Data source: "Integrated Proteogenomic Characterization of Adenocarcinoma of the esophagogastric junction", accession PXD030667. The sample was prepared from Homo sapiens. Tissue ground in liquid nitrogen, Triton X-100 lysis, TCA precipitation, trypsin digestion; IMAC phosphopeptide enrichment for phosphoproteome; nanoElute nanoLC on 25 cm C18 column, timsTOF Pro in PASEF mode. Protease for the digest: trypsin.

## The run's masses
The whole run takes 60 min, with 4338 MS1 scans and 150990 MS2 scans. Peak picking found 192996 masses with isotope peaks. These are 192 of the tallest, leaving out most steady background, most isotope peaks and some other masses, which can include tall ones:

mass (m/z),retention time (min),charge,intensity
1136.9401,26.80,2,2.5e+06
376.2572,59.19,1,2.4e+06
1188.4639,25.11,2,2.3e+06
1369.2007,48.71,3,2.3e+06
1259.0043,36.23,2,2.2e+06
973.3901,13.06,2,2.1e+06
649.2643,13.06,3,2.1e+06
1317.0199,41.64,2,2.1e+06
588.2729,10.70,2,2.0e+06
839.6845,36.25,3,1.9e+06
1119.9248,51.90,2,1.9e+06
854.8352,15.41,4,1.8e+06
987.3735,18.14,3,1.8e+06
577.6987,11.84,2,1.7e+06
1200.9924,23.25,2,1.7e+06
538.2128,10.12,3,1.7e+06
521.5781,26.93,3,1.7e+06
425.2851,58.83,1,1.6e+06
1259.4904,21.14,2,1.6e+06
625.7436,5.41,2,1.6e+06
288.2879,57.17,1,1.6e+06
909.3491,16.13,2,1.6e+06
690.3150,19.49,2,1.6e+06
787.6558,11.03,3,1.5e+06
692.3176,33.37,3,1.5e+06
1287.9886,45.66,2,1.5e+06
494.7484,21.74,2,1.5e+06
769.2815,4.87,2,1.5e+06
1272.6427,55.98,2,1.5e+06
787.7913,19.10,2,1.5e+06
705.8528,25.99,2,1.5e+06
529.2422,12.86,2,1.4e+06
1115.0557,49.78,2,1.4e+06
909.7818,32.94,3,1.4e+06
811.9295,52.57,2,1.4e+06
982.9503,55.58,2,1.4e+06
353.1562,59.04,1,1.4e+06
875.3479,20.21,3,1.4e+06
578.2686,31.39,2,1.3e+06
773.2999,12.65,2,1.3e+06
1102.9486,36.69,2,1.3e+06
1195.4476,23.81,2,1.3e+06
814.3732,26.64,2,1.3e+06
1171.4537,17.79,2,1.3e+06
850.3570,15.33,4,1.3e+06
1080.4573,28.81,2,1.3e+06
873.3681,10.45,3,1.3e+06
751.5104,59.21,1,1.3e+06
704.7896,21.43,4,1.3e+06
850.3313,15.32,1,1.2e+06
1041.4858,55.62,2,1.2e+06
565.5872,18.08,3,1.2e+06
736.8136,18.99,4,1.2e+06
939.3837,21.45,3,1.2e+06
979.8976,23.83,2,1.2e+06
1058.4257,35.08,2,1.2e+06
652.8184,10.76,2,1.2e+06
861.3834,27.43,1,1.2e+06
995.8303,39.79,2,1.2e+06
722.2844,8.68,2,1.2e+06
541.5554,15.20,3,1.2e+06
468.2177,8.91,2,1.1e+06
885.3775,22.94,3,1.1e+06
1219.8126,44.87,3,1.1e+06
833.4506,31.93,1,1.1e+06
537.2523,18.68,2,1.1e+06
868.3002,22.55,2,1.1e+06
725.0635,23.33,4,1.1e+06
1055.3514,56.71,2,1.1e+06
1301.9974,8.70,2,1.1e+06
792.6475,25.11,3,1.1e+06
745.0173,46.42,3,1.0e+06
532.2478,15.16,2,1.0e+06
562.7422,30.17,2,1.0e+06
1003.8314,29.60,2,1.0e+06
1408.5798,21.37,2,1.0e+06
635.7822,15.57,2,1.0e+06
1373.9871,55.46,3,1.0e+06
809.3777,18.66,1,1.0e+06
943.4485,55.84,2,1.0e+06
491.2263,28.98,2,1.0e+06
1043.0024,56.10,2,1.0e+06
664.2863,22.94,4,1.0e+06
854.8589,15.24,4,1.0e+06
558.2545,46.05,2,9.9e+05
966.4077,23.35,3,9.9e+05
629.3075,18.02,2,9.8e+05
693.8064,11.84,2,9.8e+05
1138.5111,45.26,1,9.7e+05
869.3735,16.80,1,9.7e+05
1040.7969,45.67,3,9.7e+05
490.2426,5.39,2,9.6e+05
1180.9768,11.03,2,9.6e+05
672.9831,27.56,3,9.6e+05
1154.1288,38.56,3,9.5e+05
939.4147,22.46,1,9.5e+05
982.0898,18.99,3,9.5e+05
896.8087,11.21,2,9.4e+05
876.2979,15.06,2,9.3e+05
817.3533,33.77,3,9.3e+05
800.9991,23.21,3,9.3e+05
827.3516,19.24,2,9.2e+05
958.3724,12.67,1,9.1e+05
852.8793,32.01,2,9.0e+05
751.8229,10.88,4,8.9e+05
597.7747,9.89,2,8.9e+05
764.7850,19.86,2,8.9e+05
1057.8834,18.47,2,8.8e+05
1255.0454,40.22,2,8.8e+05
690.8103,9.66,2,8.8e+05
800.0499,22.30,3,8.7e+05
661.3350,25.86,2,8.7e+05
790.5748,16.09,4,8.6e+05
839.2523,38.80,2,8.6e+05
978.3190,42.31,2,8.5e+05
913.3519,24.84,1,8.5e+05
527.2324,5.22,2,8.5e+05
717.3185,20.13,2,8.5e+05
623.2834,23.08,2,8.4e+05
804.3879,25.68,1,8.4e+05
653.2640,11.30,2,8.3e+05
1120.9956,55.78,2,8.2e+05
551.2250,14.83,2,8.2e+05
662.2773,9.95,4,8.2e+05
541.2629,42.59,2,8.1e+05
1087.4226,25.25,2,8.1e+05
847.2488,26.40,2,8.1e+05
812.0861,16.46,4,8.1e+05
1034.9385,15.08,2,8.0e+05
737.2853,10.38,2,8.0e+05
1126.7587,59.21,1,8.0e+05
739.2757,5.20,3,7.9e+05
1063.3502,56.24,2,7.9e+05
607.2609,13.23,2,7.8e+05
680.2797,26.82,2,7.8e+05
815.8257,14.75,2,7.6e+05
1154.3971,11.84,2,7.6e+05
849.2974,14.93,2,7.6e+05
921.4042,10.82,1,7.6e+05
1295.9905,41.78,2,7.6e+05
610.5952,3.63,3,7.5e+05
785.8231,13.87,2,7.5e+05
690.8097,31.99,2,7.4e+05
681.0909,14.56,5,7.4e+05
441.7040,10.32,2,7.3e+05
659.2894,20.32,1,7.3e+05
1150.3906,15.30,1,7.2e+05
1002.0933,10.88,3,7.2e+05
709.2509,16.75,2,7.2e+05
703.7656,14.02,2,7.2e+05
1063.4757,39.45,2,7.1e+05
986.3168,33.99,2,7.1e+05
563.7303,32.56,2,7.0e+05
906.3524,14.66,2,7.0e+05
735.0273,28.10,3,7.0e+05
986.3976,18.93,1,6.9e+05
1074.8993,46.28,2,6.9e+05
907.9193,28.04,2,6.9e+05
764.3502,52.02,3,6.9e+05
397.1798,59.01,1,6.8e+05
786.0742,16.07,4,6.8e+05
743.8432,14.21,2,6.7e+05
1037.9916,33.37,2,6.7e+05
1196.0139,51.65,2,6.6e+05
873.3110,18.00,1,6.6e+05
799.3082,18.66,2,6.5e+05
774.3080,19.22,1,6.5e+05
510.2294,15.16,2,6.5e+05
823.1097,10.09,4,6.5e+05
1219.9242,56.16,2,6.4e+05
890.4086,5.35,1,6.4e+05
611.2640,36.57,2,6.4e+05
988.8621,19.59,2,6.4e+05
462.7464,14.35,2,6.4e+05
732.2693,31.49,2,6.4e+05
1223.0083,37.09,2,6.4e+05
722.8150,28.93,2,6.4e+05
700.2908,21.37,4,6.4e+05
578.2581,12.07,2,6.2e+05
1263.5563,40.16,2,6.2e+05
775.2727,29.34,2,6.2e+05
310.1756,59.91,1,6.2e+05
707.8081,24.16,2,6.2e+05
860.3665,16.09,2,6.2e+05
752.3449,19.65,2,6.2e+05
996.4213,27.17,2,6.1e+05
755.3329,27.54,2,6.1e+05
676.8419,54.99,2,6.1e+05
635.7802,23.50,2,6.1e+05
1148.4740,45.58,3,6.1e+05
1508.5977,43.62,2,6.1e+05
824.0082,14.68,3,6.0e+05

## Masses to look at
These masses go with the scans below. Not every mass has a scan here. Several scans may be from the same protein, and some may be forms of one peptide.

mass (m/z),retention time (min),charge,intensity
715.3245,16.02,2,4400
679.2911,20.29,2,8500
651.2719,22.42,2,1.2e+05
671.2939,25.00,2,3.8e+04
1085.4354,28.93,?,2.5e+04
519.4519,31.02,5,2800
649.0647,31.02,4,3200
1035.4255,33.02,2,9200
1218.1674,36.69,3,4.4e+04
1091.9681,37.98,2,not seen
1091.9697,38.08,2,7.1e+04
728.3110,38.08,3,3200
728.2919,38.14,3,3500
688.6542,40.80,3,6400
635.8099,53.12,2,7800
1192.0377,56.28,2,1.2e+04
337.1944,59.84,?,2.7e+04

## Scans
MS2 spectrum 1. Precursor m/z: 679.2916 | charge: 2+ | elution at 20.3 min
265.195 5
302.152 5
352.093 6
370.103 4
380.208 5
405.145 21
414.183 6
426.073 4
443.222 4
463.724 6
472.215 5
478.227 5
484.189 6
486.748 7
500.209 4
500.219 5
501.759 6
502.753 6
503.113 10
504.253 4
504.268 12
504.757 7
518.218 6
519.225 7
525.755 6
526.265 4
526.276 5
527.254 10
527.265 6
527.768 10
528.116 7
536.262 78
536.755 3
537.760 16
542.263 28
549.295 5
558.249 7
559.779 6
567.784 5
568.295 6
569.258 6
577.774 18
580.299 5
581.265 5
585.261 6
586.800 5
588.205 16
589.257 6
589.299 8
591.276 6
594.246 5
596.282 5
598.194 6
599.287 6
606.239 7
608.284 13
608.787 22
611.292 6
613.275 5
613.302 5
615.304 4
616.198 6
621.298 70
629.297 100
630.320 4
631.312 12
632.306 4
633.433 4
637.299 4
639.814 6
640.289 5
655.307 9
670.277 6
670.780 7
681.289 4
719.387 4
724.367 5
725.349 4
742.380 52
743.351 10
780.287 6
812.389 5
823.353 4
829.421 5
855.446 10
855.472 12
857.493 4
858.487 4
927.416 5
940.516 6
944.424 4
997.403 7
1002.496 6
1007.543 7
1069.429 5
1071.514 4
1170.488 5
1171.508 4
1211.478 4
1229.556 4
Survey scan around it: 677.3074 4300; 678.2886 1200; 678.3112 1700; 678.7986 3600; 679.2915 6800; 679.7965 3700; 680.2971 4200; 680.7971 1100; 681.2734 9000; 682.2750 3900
First choice: STS[Phospho]M[Oxidation]LISSGHNK (prob. 98%)
Fragment assignments:
405.15 → b4-H3PO4
500.22 → b10-H3PO4^2
501.76 → y9^2
503.11 → b4
518.22 → b5-H3PO4
536.26 → y10-H3PO4^2
542.26 → y5
585.26 → y10^2
586.80 → y11-H3PO4^2
588.21 → a5
598.19 → b5-H2O
606.24 → b11^2
611.29 → y6-H2O
616.20 → b5
629.30 → y6
631.31 → b6-H3PO4
670.28 → parent-H2O^2
670.78 → parent-NH3^2
724.37 → y7-H2O
725.35 → y7-NH3
742.38 → y7
855.47 → y8
1002.50 → y9
1071.51 → y10-H3PO4
1211.48 → b11

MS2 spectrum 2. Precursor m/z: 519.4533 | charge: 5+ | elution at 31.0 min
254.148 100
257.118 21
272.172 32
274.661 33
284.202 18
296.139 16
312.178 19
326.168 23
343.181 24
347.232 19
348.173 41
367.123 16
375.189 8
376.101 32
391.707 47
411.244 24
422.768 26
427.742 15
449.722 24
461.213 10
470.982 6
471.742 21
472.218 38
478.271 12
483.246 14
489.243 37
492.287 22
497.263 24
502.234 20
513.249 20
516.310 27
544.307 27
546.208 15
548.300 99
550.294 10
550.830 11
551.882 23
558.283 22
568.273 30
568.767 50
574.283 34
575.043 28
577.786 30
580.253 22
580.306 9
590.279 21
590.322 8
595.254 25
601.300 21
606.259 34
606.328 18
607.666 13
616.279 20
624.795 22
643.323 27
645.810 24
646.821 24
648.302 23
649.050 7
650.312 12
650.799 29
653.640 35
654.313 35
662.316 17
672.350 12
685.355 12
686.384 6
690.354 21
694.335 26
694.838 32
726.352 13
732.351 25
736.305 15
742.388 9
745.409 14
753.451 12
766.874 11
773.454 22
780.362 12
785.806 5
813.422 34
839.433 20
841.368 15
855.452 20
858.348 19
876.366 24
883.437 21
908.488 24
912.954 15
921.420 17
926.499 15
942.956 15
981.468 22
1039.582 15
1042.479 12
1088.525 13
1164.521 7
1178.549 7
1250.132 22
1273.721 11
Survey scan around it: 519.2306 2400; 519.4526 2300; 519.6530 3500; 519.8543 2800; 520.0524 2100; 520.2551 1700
First choice: S[Phospho]LALVAHTGYLPHQQDPHHVHR (prob. 80%); else SLALVAHTGY[Phospho]LPHQQDPHHVHR (prob. 5%)
Fragment assignments (top candidate):
254.15 → b3-H3PO4
274.66 → y4^2
312.18 → y2
343.18 → y5^2
391.71 → y6^2
411.24 → y3
513.25 → y8^2
548.30 → y4
568.27 → y9-H2O^2
568.77 → y9-NH3^2
574.28 → y14^3
606.26 → internal-PHQQD
643.32 → b12-H2O^2
645.81 → y10^2
653.64 → y16^3
685.36 → y5
694.34 → y11^2
694.84 → y11^2+i

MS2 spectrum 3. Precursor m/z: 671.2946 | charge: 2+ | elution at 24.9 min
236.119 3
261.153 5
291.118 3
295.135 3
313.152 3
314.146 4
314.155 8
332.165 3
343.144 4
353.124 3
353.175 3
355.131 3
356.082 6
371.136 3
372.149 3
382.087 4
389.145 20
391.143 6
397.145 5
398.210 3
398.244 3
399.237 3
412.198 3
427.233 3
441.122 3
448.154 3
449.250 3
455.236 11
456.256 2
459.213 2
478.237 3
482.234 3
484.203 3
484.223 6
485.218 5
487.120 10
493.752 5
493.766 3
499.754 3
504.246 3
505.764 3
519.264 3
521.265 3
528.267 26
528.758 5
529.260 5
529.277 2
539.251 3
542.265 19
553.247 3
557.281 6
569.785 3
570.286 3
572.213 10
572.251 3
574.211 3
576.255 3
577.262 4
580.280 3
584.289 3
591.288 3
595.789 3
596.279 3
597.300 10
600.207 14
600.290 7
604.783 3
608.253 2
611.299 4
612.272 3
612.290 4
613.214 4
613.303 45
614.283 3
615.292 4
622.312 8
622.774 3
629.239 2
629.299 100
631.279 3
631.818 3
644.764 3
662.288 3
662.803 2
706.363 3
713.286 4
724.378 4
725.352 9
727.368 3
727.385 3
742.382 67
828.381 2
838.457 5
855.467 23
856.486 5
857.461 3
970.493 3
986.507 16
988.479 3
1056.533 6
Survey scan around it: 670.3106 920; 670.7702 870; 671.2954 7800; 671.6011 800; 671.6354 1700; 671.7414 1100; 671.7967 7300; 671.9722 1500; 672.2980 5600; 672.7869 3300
Compared with scan 1, this peptide measures about 15.99 Da lighter. Shared peaks include that scan's y5, y6, y7 and y8. Shifted by that mass, divided by the ion's charge: that scan's b4 to 487.12, b5 to 600.21, y9 to 986.51, y9^2 to 493.75, y10^2 to 577.26.
First choice: STS[Phospho]MLISSGHNK (prob. 95%)
Fragment assignments:
261.15 → y2
356.08 → b3
389.15 → b4-H3PO4
398.21 → y3
455.24 → y4
487.12 → b4
493.75 → y9^2
528.27 → y10-H3PO4^2
542.27 → y5
572.21 → a5
577.26 → y10^2
600.21 → b5
611.30 → y6-H2O
612.27 → y6-NH3
622.31 → parent-H3PO4^2
629.30 → y6
662.29 → parent-H2O^2
713.29 → b6
724.38 → y7-H2O
725.35 → y7-NH3
742.38 → y7
838.46 → y8-NH3
855.47 → y8
986.51 → y9

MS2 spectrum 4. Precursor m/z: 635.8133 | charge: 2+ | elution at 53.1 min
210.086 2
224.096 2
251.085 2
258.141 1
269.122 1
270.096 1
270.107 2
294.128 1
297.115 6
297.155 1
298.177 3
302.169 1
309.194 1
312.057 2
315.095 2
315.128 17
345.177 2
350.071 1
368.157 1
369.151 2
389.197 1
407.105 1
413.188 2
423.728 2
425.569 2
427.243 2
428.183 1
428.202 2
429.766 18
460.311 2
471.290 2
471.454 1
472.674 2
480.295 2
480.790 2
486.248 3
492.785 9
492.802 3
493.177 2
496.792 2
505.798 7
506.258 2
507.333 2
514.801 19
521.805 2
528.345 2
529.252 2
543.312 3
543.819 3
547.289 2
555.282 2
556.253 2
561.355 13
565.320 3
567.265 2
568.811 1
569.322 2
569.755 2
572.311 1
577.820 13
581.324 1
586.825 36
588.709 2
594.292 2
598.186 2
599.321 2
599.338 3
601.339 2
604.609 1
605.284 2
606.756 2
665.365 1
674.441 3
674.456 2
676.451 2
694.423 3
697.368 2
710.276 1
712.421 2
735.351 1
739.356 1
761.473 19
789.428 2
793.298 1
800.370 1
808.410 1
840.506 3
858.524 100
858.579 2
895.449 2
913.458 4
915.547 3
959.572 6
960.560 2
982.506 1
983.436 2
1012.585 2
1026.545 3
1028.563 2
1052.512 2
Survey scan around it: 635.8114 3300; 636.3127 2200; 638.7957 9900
First choice: SGS[Phospho]TPSITSLIK (prob. 95%)
Fragment assignments:
298.18 → internal-PSI
302.17 → internal-SIT
312.06 → b3
315.13 → b4-H3PO4
429.77 → y8^2
460.31 → y4
514.80 → y10-H3PO4^2
543.31 → y11-H3PO4^2
543.82 → y11-H3PO4^2+i
561.36 → y5
586.83 → parent-H3PO4^2
599.34 → internal-PSITSL
674.44 → y6
710.28 → b7
761.47 → y7
800.37 → b9-H3PO4
858.52 → y8
913.46 → b10-H3PO4
959.57 → y9
1026.55 → b11-H3PO4

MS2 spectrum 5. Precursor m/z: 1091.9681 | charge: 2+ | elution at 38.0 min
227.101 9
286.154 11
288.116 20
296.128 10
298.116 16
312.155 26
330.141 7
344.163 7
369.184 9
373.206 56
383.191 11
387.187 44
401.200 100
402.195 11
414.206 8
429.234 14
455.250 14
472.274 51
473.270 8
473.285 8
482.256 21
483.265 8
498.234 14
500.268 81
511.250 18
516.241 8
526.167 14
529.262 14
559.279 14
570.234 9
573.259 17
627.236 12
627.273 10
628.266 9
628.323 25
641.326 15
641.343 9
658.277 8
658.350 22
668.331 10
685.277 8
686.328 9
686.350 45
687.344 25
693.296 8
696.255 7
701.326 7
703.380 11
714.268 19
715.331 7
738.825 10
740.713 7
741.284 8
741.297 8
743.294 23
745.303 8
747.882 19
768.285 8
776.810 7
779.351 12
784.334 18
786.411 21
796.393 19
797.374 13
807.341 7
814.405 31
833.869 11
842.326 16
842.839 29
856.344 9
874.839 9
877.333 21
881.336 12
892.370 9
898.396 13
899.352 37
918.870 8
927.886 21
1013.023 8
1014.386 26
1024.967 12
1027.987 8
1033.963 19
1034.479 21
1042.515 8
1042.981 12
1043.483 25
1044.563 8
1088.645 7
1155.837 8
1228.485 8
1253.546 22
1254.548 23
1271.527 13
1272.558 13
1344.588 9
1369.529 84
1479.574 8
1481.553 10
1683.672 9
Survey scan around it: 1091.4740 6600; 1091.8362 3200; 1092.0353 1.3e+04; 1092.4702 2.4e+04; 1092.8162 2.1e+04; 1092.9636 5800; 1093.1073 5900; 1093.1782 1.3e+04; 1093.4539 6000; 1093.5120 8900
First choice: LSEAVWQPEEHYSSS[Phospho]PEK (prob. 90%); else LSEAVWQPEEHYSS[Phospho]SPEK (prob. 5%)
Fragment assignments (top candidate):
288.12 → internal-SEA
312.16 → b3-H2O
373.21 → y3
383.19 → b4-H2O
387.19 → internal-SEAV
401.20 → b4
472.27 → a5
482.26 → b5-H2O
500.27 → b5
529.26 → y5-H3PO4
627.24 → y5
658.35 → a6
668.33 → b6-H2O
685.28 → y11^2
686.35 → b6
696.26 → y6-H2O
714.27 → y6
743.29 → internal-PEEHYS
779.35 → y7-H3PO4
786.41 → a7
796.39 → b7-H2O
797.37 → b7-NH3
814.41 → b7
842.33 → y13^2
877.33 → y7
918.87 → y15-NH3^2
1014.39 → y8
1042.98 → parent-H3PO4^2
1043.48 → parent-H3PO4^2+i
1369.53 → y11
1479.57 → y12-H2O
1683.67 → y13

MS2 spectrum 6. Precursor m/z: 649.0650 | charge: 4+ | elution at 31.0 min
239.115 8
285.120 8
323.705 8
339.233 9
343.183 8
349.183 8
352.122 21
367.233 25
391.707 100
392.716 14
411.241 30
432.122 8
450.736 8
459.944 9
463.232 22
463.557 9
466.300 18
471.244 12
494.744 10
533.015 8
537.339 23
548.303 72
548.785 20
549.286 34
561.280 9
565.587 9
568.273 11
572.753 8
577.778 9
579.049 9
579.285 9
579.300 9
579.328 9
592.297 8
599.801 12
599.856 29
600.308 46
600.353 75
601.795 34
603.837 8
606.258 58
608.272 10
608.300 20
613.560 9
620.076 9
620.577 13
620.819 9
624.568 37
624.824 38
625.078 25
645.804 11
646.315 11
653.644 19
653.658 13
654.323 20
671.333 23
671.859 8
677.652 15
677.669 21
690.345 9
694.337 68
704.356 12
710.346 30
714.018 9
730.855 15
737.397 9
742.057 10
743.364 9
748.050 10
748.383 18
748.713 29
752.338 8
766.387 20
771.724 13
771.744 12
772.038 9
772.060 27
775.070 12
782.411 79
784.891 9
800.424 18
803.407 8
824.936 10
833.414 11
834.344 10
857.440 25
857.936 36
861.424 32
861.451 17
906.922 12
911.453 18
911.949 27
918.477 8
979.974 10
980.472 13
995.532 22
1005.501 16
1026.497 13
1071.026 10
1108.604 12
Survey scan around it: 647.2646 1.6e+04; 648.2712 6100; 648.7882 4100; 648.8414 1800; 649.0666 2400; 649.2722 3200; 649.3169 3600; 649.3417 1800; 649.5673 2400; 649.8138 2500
First choice: S[Phospho]LALVAHTGYLPHQQDPHHVHR (prob. 99%)
Fragment assignments:
343.18 → y5^2
352.12 → b3
367.23 → b4-H3PO4
391.71 → y6^2
411.24 → y3
463.23 → y11^3
466.30 → b5-H3PO4
471.24 → internal-PHHV
537.34 → b6-H3PO4
548.30 → y4
568.27 → y9-H2O^2
579.05 → y20^4
579.30 → y20^4+i
606.26 → internal-PHQQD
608.30 → internal-PHHVH
624.57 → parent-H3PO4^4
624.82 → parent-H3PO4^4+i
625.08 → parent-H3PO4^4+2i
645.80 → y10^2
653.66 → y16^3
671.86 → b13-H3PO4^2
694.34 → y11^2
710.35 → y18^3
748.05 → y19^3
748.38 → y19^3+i
748.71 → y19^3+2i
771.72 → y20^3
772.06 → y20^3+i
782.41 → y6
784.89 → b14^2
857.44 → b16-H3PO4^2
857.94 → b16-H3PO4^2+i
911.45 → y15^2
911.95 → y15^2+i
979.97 → y16^2
980.47 → y16^2+i
995.53 → b10-H3PO4
1108.60 → b11-H3PO4

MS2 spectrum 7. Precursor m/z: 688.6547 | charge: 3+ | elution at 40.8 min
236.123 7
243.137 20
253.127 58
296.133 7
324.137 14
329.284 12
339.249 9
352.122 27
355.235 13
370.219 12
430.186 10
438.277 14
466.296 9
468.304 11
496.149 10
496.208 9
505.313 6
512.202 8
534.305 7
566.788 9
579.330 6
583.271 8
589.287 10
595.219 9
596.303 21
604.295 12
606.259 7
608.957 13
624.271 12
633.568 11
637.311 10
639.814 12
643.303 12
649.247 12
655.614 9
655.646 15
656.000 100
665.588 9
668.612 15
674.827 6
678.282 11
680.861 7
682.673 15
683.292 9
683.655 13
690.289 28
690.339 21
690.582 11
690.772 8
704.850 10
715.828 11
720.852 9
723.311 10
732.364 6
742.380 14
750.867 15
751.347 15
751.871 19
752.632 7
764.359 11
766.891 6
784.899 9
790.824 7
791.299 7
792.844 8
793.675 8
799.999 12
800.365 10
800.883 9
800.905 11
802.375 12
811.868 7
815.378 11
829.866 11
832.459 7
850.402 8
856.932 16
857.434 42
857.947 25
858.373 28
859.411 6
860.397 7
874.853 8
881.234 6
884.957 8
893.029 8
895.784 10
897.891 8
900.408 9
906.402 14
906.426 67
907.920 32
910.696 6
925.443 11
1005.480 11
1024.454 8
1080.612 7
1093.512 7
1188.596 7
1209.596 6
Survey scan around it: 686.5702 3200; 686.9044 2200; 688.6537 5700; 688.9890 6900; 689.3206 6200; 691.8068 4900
Against scan 6, the neutral mass is about 529.29 Da lighter. The peaks in common include that scan's b3 and b14^2. Shifted by that mass: scan 6's y6 to 253.13 (y2 here).
First choice: S[Phospho]LALVAHTGYLPHQQDPH (prob. 55%); else SLALVAHT[Phospho]GYLPHQQDPH (prob. 5%)
Fragment assignments (top candidate):
253.13 → y2
296.13 → internal-HTG
324.14 → a3
352.12 → b3
355.24 → internal-ALVA
466.30 → b5-H3PO4
496.21 → y4
606.26 → y5-H2O
624.27 → y5
656.00 → parent-H3PO4^3
720.85 → b13^2
750.87 → y13^2
784.90 → b14^2
832.46 → b9-H3PO4
856.93 → y15^2
857.43 → b16-H3PO4^2
858.37 → y7
906.43 → b16^2
1093.51 → b10
1188.60 → b11-H2O

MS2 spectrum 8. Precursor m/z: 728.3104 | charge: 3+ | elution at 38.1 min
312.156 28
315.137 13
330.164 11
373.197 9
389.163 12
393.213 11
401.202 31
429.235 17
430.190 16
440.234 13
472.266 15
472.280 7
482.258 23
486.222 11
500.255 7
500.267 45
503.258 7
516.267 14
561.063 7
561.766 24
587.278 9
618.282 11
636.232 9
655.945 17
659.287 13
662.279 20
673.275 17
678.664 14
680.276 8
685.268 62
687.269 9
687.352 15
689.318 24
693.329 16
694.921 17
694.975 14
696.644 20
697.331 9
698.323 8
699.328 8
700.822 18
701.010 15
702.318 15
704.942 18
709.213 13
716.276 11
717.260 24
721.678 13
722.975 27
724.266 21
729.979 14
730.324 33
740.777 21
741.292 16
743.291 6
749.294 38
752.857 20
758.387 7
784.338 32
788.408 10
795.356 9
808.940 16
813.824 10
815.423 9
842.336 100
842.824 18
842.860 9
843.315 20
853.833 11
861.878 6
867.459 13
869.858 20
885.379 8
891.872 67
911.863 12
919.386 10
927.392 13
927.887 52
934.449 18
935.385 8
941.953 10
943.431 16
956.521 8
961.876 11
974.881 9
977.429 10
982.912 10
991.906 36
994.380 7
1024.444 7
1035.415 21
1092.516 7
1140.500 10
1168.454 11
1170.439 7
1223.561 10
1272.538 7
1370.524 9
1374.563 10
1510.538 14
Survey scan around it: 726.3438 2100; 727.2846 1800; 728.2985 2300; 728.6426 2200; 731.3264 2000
Same neutral mass as scan 5, at another charge and at about the same time. A modification may sit on another residue here, which would move the fragments between the two sites. Recurring here: scan 5's b4, b5, y11^2 and y13^2.
First choice: LSEAVWQPEEHY[Phospho]SSSPEK (prob. 80%)
Fragment assignments:
312.16 → b3-H2O
330.16 → b3
401.20 → b4
482.26 → b5-H2O
500.27 → b5
685.27 → y11^2
740.78 → y12-NH3^2
749.29 → y12^2
842.34 → y13^2
853.83 → b14-NH3^2
891.87 → y14^2
927.39 → y15^2
982.91 → y16-H2O^2
991.91 → y16^2
1035.42 → y17^2

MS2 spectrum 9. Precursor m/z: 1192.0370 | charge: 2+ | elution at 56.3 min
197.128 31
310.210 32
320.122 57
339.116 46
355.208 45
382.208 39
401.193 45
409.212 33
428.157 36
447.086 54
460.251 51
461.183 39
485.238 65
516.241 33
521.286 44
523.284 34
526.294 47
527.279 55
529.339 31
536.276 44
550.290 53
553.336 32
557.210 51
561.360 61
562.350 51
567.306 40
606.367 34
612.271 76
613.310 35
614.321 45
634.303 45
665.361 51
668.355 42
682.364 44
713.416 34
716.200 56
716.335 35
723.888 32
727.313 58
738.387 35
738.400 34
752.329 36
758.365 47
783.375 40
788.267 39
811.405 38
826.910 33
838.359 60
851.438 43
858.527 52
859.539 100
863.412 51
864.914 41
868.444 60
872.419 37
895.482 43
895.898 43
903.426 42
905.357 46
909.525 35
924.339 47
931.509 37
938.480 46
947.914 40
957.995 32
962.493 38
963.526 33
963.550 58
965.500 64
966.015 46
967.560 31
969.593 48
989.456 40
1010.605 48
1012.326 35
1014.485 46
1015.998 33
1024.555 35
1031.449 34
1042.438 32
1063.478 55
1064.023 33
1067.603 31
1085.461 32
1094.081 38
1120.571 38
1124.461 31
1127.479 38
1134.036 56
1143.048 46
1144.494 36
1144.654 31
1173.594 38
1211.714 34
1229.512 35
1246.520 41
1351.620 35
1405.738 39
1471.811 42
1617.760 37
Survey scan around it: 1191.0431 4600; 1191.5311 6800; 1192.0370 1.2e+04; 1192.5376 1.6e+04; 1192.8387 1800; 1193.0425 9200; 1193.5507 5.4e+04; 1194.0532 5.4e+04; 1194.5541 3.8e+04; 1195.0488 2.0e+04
First choice: QEPVITDSYS[Phospho]GST[Phospho]PSITSLIK (prob. 10%); else QEPVITDS[Phospho]YSGST[Phospho]PSITSLIK (prob. 10%); else QEPVITDS[Phospho]YSGS[Phospho]TPSITSLIK (prob. 10%); else QEPVITDSYSGS[Phospho]T[Phospho]PSITSLIK (prob. 10%)
Fragment assignments (top candidate):
550.29 → b5-NH3
561.36 → y5
567.31 → b5
668.36 → b6
783.38 → b7
858.53 → y8
1014.49 → y19-H3PO4^2
1063.48 → y19^2
1143.05 → parent-H3PO4^2
1617.76 → y15-H3PO4

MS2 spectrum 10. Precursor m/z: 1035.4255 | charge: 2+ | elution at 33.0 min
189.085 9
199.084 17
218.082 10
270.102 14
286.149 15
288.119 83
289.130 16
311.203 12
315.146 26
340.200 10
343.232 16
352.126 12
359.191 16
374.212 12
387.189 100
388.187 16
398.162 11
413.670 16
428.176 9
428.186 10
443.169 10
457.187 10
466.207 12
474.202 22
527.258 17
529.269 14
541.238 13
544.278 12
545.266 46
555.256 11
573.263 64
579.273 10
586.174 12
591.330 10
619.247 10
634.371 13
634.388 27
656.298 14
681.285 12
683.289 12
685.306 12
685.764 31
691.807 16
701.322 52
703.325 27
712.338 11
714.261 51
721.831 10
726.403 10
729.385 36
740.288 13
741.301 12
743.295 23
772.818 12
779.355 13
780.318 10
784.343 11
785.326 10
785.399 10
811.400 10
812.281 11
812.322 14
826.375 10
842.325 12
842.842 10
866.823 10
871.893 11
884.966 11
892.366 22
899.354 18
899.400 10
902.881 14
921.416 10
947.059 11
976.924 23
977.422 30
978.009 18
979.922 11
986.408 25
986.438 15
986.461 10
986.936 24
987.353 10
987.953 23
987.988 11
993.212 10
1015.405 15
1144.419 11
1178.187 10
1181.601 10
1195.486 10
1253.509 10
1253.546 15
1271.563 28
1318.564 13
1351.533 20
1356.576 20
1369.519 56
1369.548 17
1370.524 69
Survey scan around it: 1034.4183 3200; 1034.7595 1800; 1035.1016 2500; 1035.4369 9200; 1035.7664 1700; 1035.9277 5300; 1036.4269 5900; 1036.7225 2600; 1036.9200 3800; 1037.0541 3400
First choice: unassigned

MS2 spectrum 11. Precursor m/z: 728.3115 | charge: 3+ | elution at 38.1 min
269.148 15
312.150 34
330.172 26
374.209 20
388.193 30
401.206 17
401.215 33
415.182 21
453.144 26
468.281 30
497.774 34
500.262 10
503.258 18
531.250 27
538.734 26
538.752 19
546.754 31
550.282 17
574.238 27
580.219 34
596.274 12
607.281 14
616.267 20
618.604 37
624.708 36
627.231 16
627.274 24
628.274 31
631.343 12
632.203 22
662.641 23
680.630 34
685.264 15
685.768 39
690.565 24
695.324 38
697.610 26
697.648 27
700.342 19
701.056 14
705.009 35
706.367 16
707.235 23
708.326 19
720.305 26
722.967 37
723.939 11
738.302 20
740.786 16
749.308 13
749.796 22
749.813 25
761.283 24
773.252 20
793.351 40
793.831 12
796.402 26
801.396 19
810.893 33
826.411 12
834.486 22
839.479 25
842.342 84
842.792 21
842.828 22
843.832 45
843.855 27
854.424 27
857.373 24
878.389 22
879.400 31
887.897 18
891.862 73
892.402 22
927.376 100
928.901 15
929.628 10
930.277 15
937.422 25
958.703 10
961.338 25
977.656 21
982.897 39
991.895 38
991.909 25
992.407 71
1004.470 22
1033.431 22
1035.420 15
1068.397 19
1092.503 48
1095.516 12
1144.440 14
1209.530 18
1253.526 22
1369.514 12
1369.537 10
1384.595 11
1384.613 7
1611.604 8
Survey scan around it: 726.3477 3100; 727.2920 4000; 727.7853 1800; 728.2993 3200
First choice: LSEAVWQPEEHYSSS[Phospho]PEK (prob. 50%); else LSEAVWQPEEHYSS[Phospho]SPEK (prob. 25%); else LSEAVWQPEEHYS[Phospho]SSPEK (prob. 10%)
Fragment assignments (top candidate):
312.15 → b3-H2O
330.17 → b3
401.21 → b4
500.26 → b5
627.23 → y5
685.26 → y11^2
740.79 → y12-NH3^2
749.31 → y12^2
793.35 → y13-H3PO4^2
796.40 → b7-H2O
842.34 → y13^2
878.39 → y15-H3PO4^2
891.86 → y14^2
927.38 → y15^2
982.90 → y16-H2O^2
991.91 → y16^2
1035.42 → y17^2
1369.54 → y11

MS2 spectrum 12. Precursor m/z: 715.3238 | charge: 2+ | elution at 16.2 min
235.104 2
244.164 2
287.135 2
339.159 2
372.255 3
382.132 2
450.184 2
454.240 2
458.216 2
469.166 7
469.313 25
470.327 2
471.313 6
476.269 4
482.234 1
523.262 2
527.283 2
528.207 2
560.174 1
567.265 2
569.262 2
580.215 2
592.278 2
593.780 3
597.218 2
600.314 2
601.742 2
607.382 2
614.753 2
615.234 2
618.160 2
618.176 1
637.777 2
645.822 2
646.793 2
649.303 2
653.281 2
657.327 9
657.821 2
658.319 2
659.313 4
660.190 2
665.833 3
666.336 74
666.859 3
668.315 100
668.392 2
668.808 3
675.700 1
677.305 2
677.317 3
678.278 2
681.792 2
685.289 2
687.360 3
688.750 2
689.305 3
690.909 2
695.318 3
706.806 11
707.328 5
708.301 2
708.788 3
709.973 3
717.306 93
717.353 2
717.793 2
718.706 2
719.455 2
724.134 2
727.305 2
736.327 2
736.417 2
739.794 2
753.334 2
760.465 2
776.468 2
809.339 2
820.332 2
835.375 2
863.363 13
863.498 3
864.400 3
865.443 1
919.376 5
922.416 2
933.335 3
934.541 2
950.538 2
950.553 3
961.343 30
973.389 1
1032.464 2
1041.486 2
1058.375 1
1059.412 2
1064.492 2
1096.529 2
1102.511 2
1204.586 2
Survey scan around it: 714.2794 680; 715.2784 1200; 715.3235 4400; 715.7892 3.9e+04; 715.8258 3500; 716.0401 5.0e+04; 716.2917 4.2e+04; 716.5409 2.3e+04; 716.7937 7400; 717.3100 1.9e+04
First choice: [Gln->pyro-Glu]-QSNS[Phospho]SSGLHPPKK (prob. 60%); else [Gln->pyro-Glu]-QS[Phospho]NSSSGLHPPKK (prob. 35%)
Fragment assignments (top candidate):
372.26 → y3
382.13 → b4-H3PO4
469.17 → b5-H3PO4
469.31 → y4
666.34 → parent-H3PO4^2
706.81 → parent-NH3^2
719.46 → y6
776.47 → y7
863.36 → b9-H3PO4
863.50 → y8
933.34 → a9
950.54 → y9
961.34 → b9
1058.38 → b10

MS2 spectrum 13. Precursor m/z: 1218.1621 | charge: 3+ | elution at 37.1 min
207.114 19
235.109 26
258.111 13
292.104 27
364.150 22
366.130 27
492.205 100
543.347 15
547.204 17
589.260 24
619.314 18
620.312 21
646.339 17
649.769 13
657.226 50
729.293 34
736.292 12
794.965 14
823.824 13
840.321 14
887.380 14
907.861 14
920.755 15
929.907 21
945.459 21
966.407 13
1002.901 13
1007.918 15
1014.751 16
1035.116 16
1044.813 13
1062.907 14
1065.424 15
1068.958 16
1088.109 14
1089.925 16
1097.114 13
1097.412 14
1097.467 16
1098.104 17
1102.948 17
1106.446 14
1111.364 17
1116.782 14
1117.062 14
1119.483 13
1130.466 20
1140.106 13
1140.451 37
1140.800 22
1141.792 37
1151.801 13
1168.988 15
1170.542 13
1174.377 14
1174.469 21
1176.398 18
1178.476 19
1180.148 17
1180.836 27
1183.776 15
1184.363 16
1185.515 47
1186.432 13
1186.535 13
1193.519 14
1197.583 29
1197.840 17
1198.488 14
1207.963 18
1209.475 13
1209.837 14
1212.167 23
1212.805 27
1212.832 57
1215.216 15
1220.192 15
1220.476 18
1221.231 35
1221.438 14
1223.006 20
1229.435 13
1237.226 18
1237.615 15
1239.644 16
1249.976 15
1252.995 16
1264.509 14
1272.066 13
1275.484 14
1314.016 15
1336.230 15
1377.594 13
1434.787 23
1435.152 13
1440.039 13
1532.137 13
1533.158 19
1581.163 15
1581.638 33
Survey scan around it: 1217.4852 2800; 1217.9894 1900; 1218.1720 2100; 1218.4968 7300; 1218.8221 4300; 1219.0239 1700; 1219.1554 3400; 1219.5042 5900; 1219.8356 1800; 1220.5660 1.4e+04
First choice: SFEQPSSEASVEDSNQADVKSDEET[Phospho]DDGVDDLK (prob. 40%); else SFEQPSSEASVEDSNQADVKS[Phospho]DEETDDGVDDLK (prob. 30%); else SFEQPSSEASVEDS[Phospho]NQADVKSDEETDDGVDDLK (prob. 5%); else SFEQPSSEAS[Phospho]VEDSNQADVKSDEETDDGVDDLK (prob. 5%)
Fragment assignments (top candidate):
207.11 → a2
235.11 → b2
364.15 → b3
492.21 → b4
589.26 → b5
646.34 → y6
1097.11 → y30^3
1130.47 → y20^2
1185.52 → parent-H3PO4^3
1186.43 → y10
1212.17 → parent-H2O^3
1532.14 → y29-H3PO4^2
1533.16 → b29-H3PO4^2
1581.16 → y29^2

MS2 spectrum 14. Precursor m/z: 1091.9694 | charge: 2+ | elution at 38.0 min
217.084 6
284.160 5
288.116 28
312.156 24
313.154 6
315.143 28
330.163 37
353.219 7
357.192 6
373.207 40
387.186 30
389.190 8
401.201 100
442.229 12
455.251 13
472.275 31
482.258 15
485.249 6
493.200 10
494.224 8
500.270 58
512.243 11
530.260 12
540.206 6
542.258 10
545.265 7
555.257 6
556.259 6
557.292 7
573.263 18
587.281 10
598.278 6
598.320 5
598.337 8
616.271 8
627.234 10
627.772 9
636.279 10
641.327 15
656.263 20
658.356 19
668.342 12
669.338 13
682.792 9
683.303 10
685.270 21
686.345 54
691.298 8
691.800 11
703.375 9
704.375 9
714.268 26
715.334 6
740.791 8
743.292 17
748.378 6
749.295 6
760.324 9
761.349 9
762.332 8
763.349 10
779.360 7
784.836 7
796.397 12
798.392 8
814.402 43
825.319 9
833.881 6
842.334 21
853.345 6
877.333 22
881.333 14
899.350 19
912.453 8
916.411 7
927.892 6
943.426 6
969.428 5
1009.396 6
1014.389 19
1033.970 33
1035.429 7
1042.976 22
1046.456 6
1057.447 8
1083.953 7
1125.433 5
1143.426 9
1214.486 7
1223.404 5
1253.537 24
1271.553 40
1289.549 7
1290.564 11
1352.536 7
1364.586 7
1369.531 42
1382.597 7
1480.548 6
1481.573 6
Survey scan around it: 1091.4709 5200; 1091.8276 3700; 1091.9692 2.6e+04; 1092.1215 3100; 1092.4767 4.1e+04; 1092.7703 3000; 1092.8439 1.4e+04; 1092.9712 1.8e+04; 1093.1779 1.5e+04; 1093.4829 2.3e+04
Same precursor as scan 5 and at about the same time. Shared peaks include that scan's y3, y5, y6, y7, y8, y11, y11^2 and y13^2.
First choice: LSEAVWQPEEHYSSS[Phospho]PEK (prob. 95%)
Fragment assignments:
288.12 → internal-SEA
312.16 → b3-H2O
315.14 → internal-WQ
330.16 → b3
357.19 → internal-AVW
373.21 → y3
387.19 → internal-SEAV
401.20 → b4
442.23 → y4-H3PO4
472.28 → a5
482.26 → b5-H2O
485.25 → internal-AVWQ
493.20 → internal-PEEH
500.27 → b5
540.21 → y4
627.23 → y5
636.28 → y11-H3PO4^2
656.26 → internal-PEEHY
658.36 → a6
668.34 → b6-H2O
685.27 → y11^2
686.35 → b6
714.27 → y6
740.79 → y12-NH3^2
743.29 → internal-PEEHYS
749.30 → y12^2
779.36 → y7-H3PO4
796.40 → b7-H2O
814.40 → b7
842.33 → y13^2
877.33 → y7
916.41 → y8-H3PO4
1014.39 → y8
1035.43 → y17^2
1042.98 → parent-H3PO4^2
1125.43 → y9-H2O
1143.43 → y9
1271.55 → y11-H3PO4
1369.53 → y11
1480.55 → y12-NH3

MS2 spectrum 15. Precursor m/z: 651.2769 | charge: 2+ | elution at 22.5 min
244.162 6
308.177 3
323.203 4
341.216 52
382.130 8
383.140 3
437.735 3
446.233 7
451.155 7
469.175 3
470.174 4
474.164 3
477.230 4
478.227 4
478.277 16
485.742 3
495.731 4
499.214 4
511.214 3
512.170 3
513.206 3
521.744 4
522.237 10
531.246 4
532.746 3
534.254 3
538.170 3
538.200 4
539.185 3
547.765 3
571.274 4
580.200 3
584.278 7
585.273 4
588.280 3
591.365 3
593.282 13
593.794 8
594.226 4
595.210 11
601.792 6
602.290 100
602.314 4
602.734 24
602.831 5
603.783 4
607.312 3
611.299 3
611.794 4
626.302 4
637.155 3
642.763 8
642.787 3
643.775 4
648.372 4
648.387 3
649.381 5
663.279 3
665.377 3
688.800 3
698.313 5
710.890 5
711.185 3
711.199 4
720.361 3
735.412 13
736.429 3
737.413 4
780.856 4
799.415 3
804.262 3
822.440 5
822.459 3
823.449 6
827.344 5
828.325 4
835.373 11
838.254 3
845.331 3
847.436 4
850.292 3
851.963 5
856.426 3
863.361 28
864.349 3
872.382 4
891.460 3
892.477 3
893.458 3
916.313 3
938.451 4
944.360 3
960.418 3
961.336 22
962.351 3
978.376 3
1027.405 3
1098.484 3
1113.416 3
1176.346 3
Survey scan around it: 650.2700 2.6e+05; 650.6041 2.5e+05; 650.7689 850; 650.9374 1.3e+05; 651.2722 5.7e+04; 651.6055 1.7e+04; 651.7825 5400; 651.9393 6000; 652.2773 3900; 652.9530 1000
First choice: [Gln->pyro-Glu]-QSNS[Phospho]SSGLHPPK (prob. 90%); else [Gln->pyro-Glu]-QS[Phospho]NSSSGLHPPK (prob. 10%)
Fragment assignments (top candidate):
244.16 → y2
341.22 → y3
382.13 → b4-H3PO4
446.23 → y9-H3PO4^2
469.18 → b5-H3PO4
478.28 → y4
591.37 → y5
602.29 → parent-H3PO4^2
637.16 → b6-NH3
642.76 → parent-NH3^2
648.39 → y6
711.20 → b7
735.41 → y7
822.44 → y8
863.36 → b9-H3PO4
891.46 → y9-H3PO4
960.42 → b10-H3PO4
961.34 → b9

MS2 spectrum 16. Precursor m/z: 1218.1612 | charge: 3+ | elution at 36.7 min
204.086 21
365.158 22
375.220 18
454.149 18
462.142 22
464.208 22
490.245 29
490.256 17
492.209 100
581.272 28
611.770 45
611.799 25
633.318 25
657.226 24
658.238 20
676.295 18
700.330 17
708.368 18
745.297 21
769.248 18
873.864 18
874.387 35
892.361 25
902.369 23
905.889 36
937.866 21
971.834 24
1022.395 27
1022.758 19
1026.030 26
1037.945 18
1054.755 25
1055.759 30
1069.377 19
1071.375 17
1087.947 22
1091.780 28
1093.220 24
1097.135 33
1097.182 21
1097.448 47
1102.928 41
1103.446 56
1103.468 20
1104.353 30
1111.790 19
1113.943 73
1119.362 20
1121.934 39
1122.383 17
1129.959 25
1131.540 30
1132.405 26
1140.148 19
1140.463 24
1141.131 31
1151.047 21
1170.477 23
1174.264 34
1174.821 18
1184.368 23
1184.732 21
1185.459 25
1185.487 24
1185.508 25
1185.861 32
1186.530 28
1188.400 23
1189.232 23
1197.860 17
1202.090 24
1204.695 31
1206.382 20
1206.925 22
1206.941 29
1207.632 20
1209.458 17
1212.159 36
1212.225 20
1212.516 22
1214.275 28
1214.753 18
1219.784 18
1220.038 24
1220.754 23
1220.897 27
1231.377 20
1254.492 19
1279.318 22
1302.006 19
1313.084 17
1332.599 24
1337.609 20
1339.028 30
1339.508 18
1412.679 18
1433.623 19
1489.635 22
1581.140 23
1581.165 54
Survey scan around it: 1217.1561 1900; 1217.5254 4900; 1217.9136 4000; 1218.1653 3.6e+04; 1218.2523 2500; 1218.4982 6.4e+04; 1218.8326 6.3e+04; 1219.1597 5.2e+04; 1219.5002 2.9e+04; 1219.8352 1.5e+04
First choice: SFEQPSSEASVEDSNQADVKSDEET[Phospho]DDGVDDLK (prob. 40%); else SFEQPSSEASVEDSNQADVKS[Phospho]DEETDDGVDDLK (prob. 30%); else SFEQPSSEAS[Phospho]VEDSNQADVKSDEETDDGVDDLK (prob. 10%)
Fragment assignments (top candidate):
375.22 → y3
464.21 → a4
490.26 → y4
492.21 → b4
658.24 → y11^2
676.30 → b6
745.30 → b7-H2O
892.36 → b8
1037.95 → y19-H3PO4^2
1103.47 → b21-NH3^2
1121.93 → y20-NH3^2
1185.51 → parent-H3PO4^3
1212.16 → parent-H2O^3
1302.01 → y23^2
1581.14 → y29^2

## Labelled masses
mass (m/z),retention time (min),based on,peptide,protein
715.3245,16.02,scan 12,[Gln->pyro-Glu]-QSNS[Phospho]SSGLHPPKK (site uncertain),DMXL1
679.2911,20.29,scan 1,STS[Phospho]M[Oxidation]LISSGHNK,DMXL1
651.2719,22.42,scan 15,[Gln->pyro-Glu]-QSNS[Phospho]SSGLHPPK (site uncertain),DMXL1
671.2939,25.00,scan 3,STS[Phospho]MLISSGHNK,DMXL1
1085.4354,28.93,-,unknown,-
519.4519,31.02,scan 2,S[Phospho]LALVAHTGYLPHQQDPHHVHR (site uncertain),DMXL1
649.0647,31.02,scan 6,S[Phospho]LALVAHTGYLPHQQDPHHVHR,DMXL1
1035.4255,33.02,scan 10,unknown,-
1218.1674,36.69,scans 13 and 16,SFEQPSSEASVEDSNQADVKSDEET[Phospho]DDGVDDLK (site uncertain),DMXL1
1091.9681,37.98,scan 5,LSEAVWQPEEHYSSS[Phospho]PEK (site uncertain),DMXL1
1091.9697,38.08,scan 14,LSEAVWQPEEHYSSS[Phospho]PEK,DMXL1
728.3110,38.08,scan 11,LSEAVWQPEEHYSSS[Phospho]PEK (site uncertain),DMXL1
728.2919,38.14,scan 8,LSEAVWQPEEHY[Phospho]SSSPEK (uncertain),"DMXL1, if the peptide is right"
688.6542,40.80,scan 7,S[Phospho]LALVAHTGYLPHQQDPH (uncertain),"DMXL1, if the peptide is right"
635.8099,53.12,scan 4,SGS[Phospho]TPSITSLIK,DMXL1
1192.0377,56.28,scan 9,QEPVITDSYS[Phospho]GST[Phospho]PSITSLIK (only a guess),"DMXL1, if the peptide is right"
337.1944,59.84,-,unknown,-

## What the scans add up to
- Scans 1, 2, 3, 4, 5, 6, 11, 12, 13, 14, 15 and 16: 7 peptides of DmX-like protein 1 (DMXL1, Q9Y485). These scans cover residues 324-345, 416-448, 572-583, 904-921 and 1256-1280 of its 3027 residues. Scans 7, 8 and 9 may belong here too.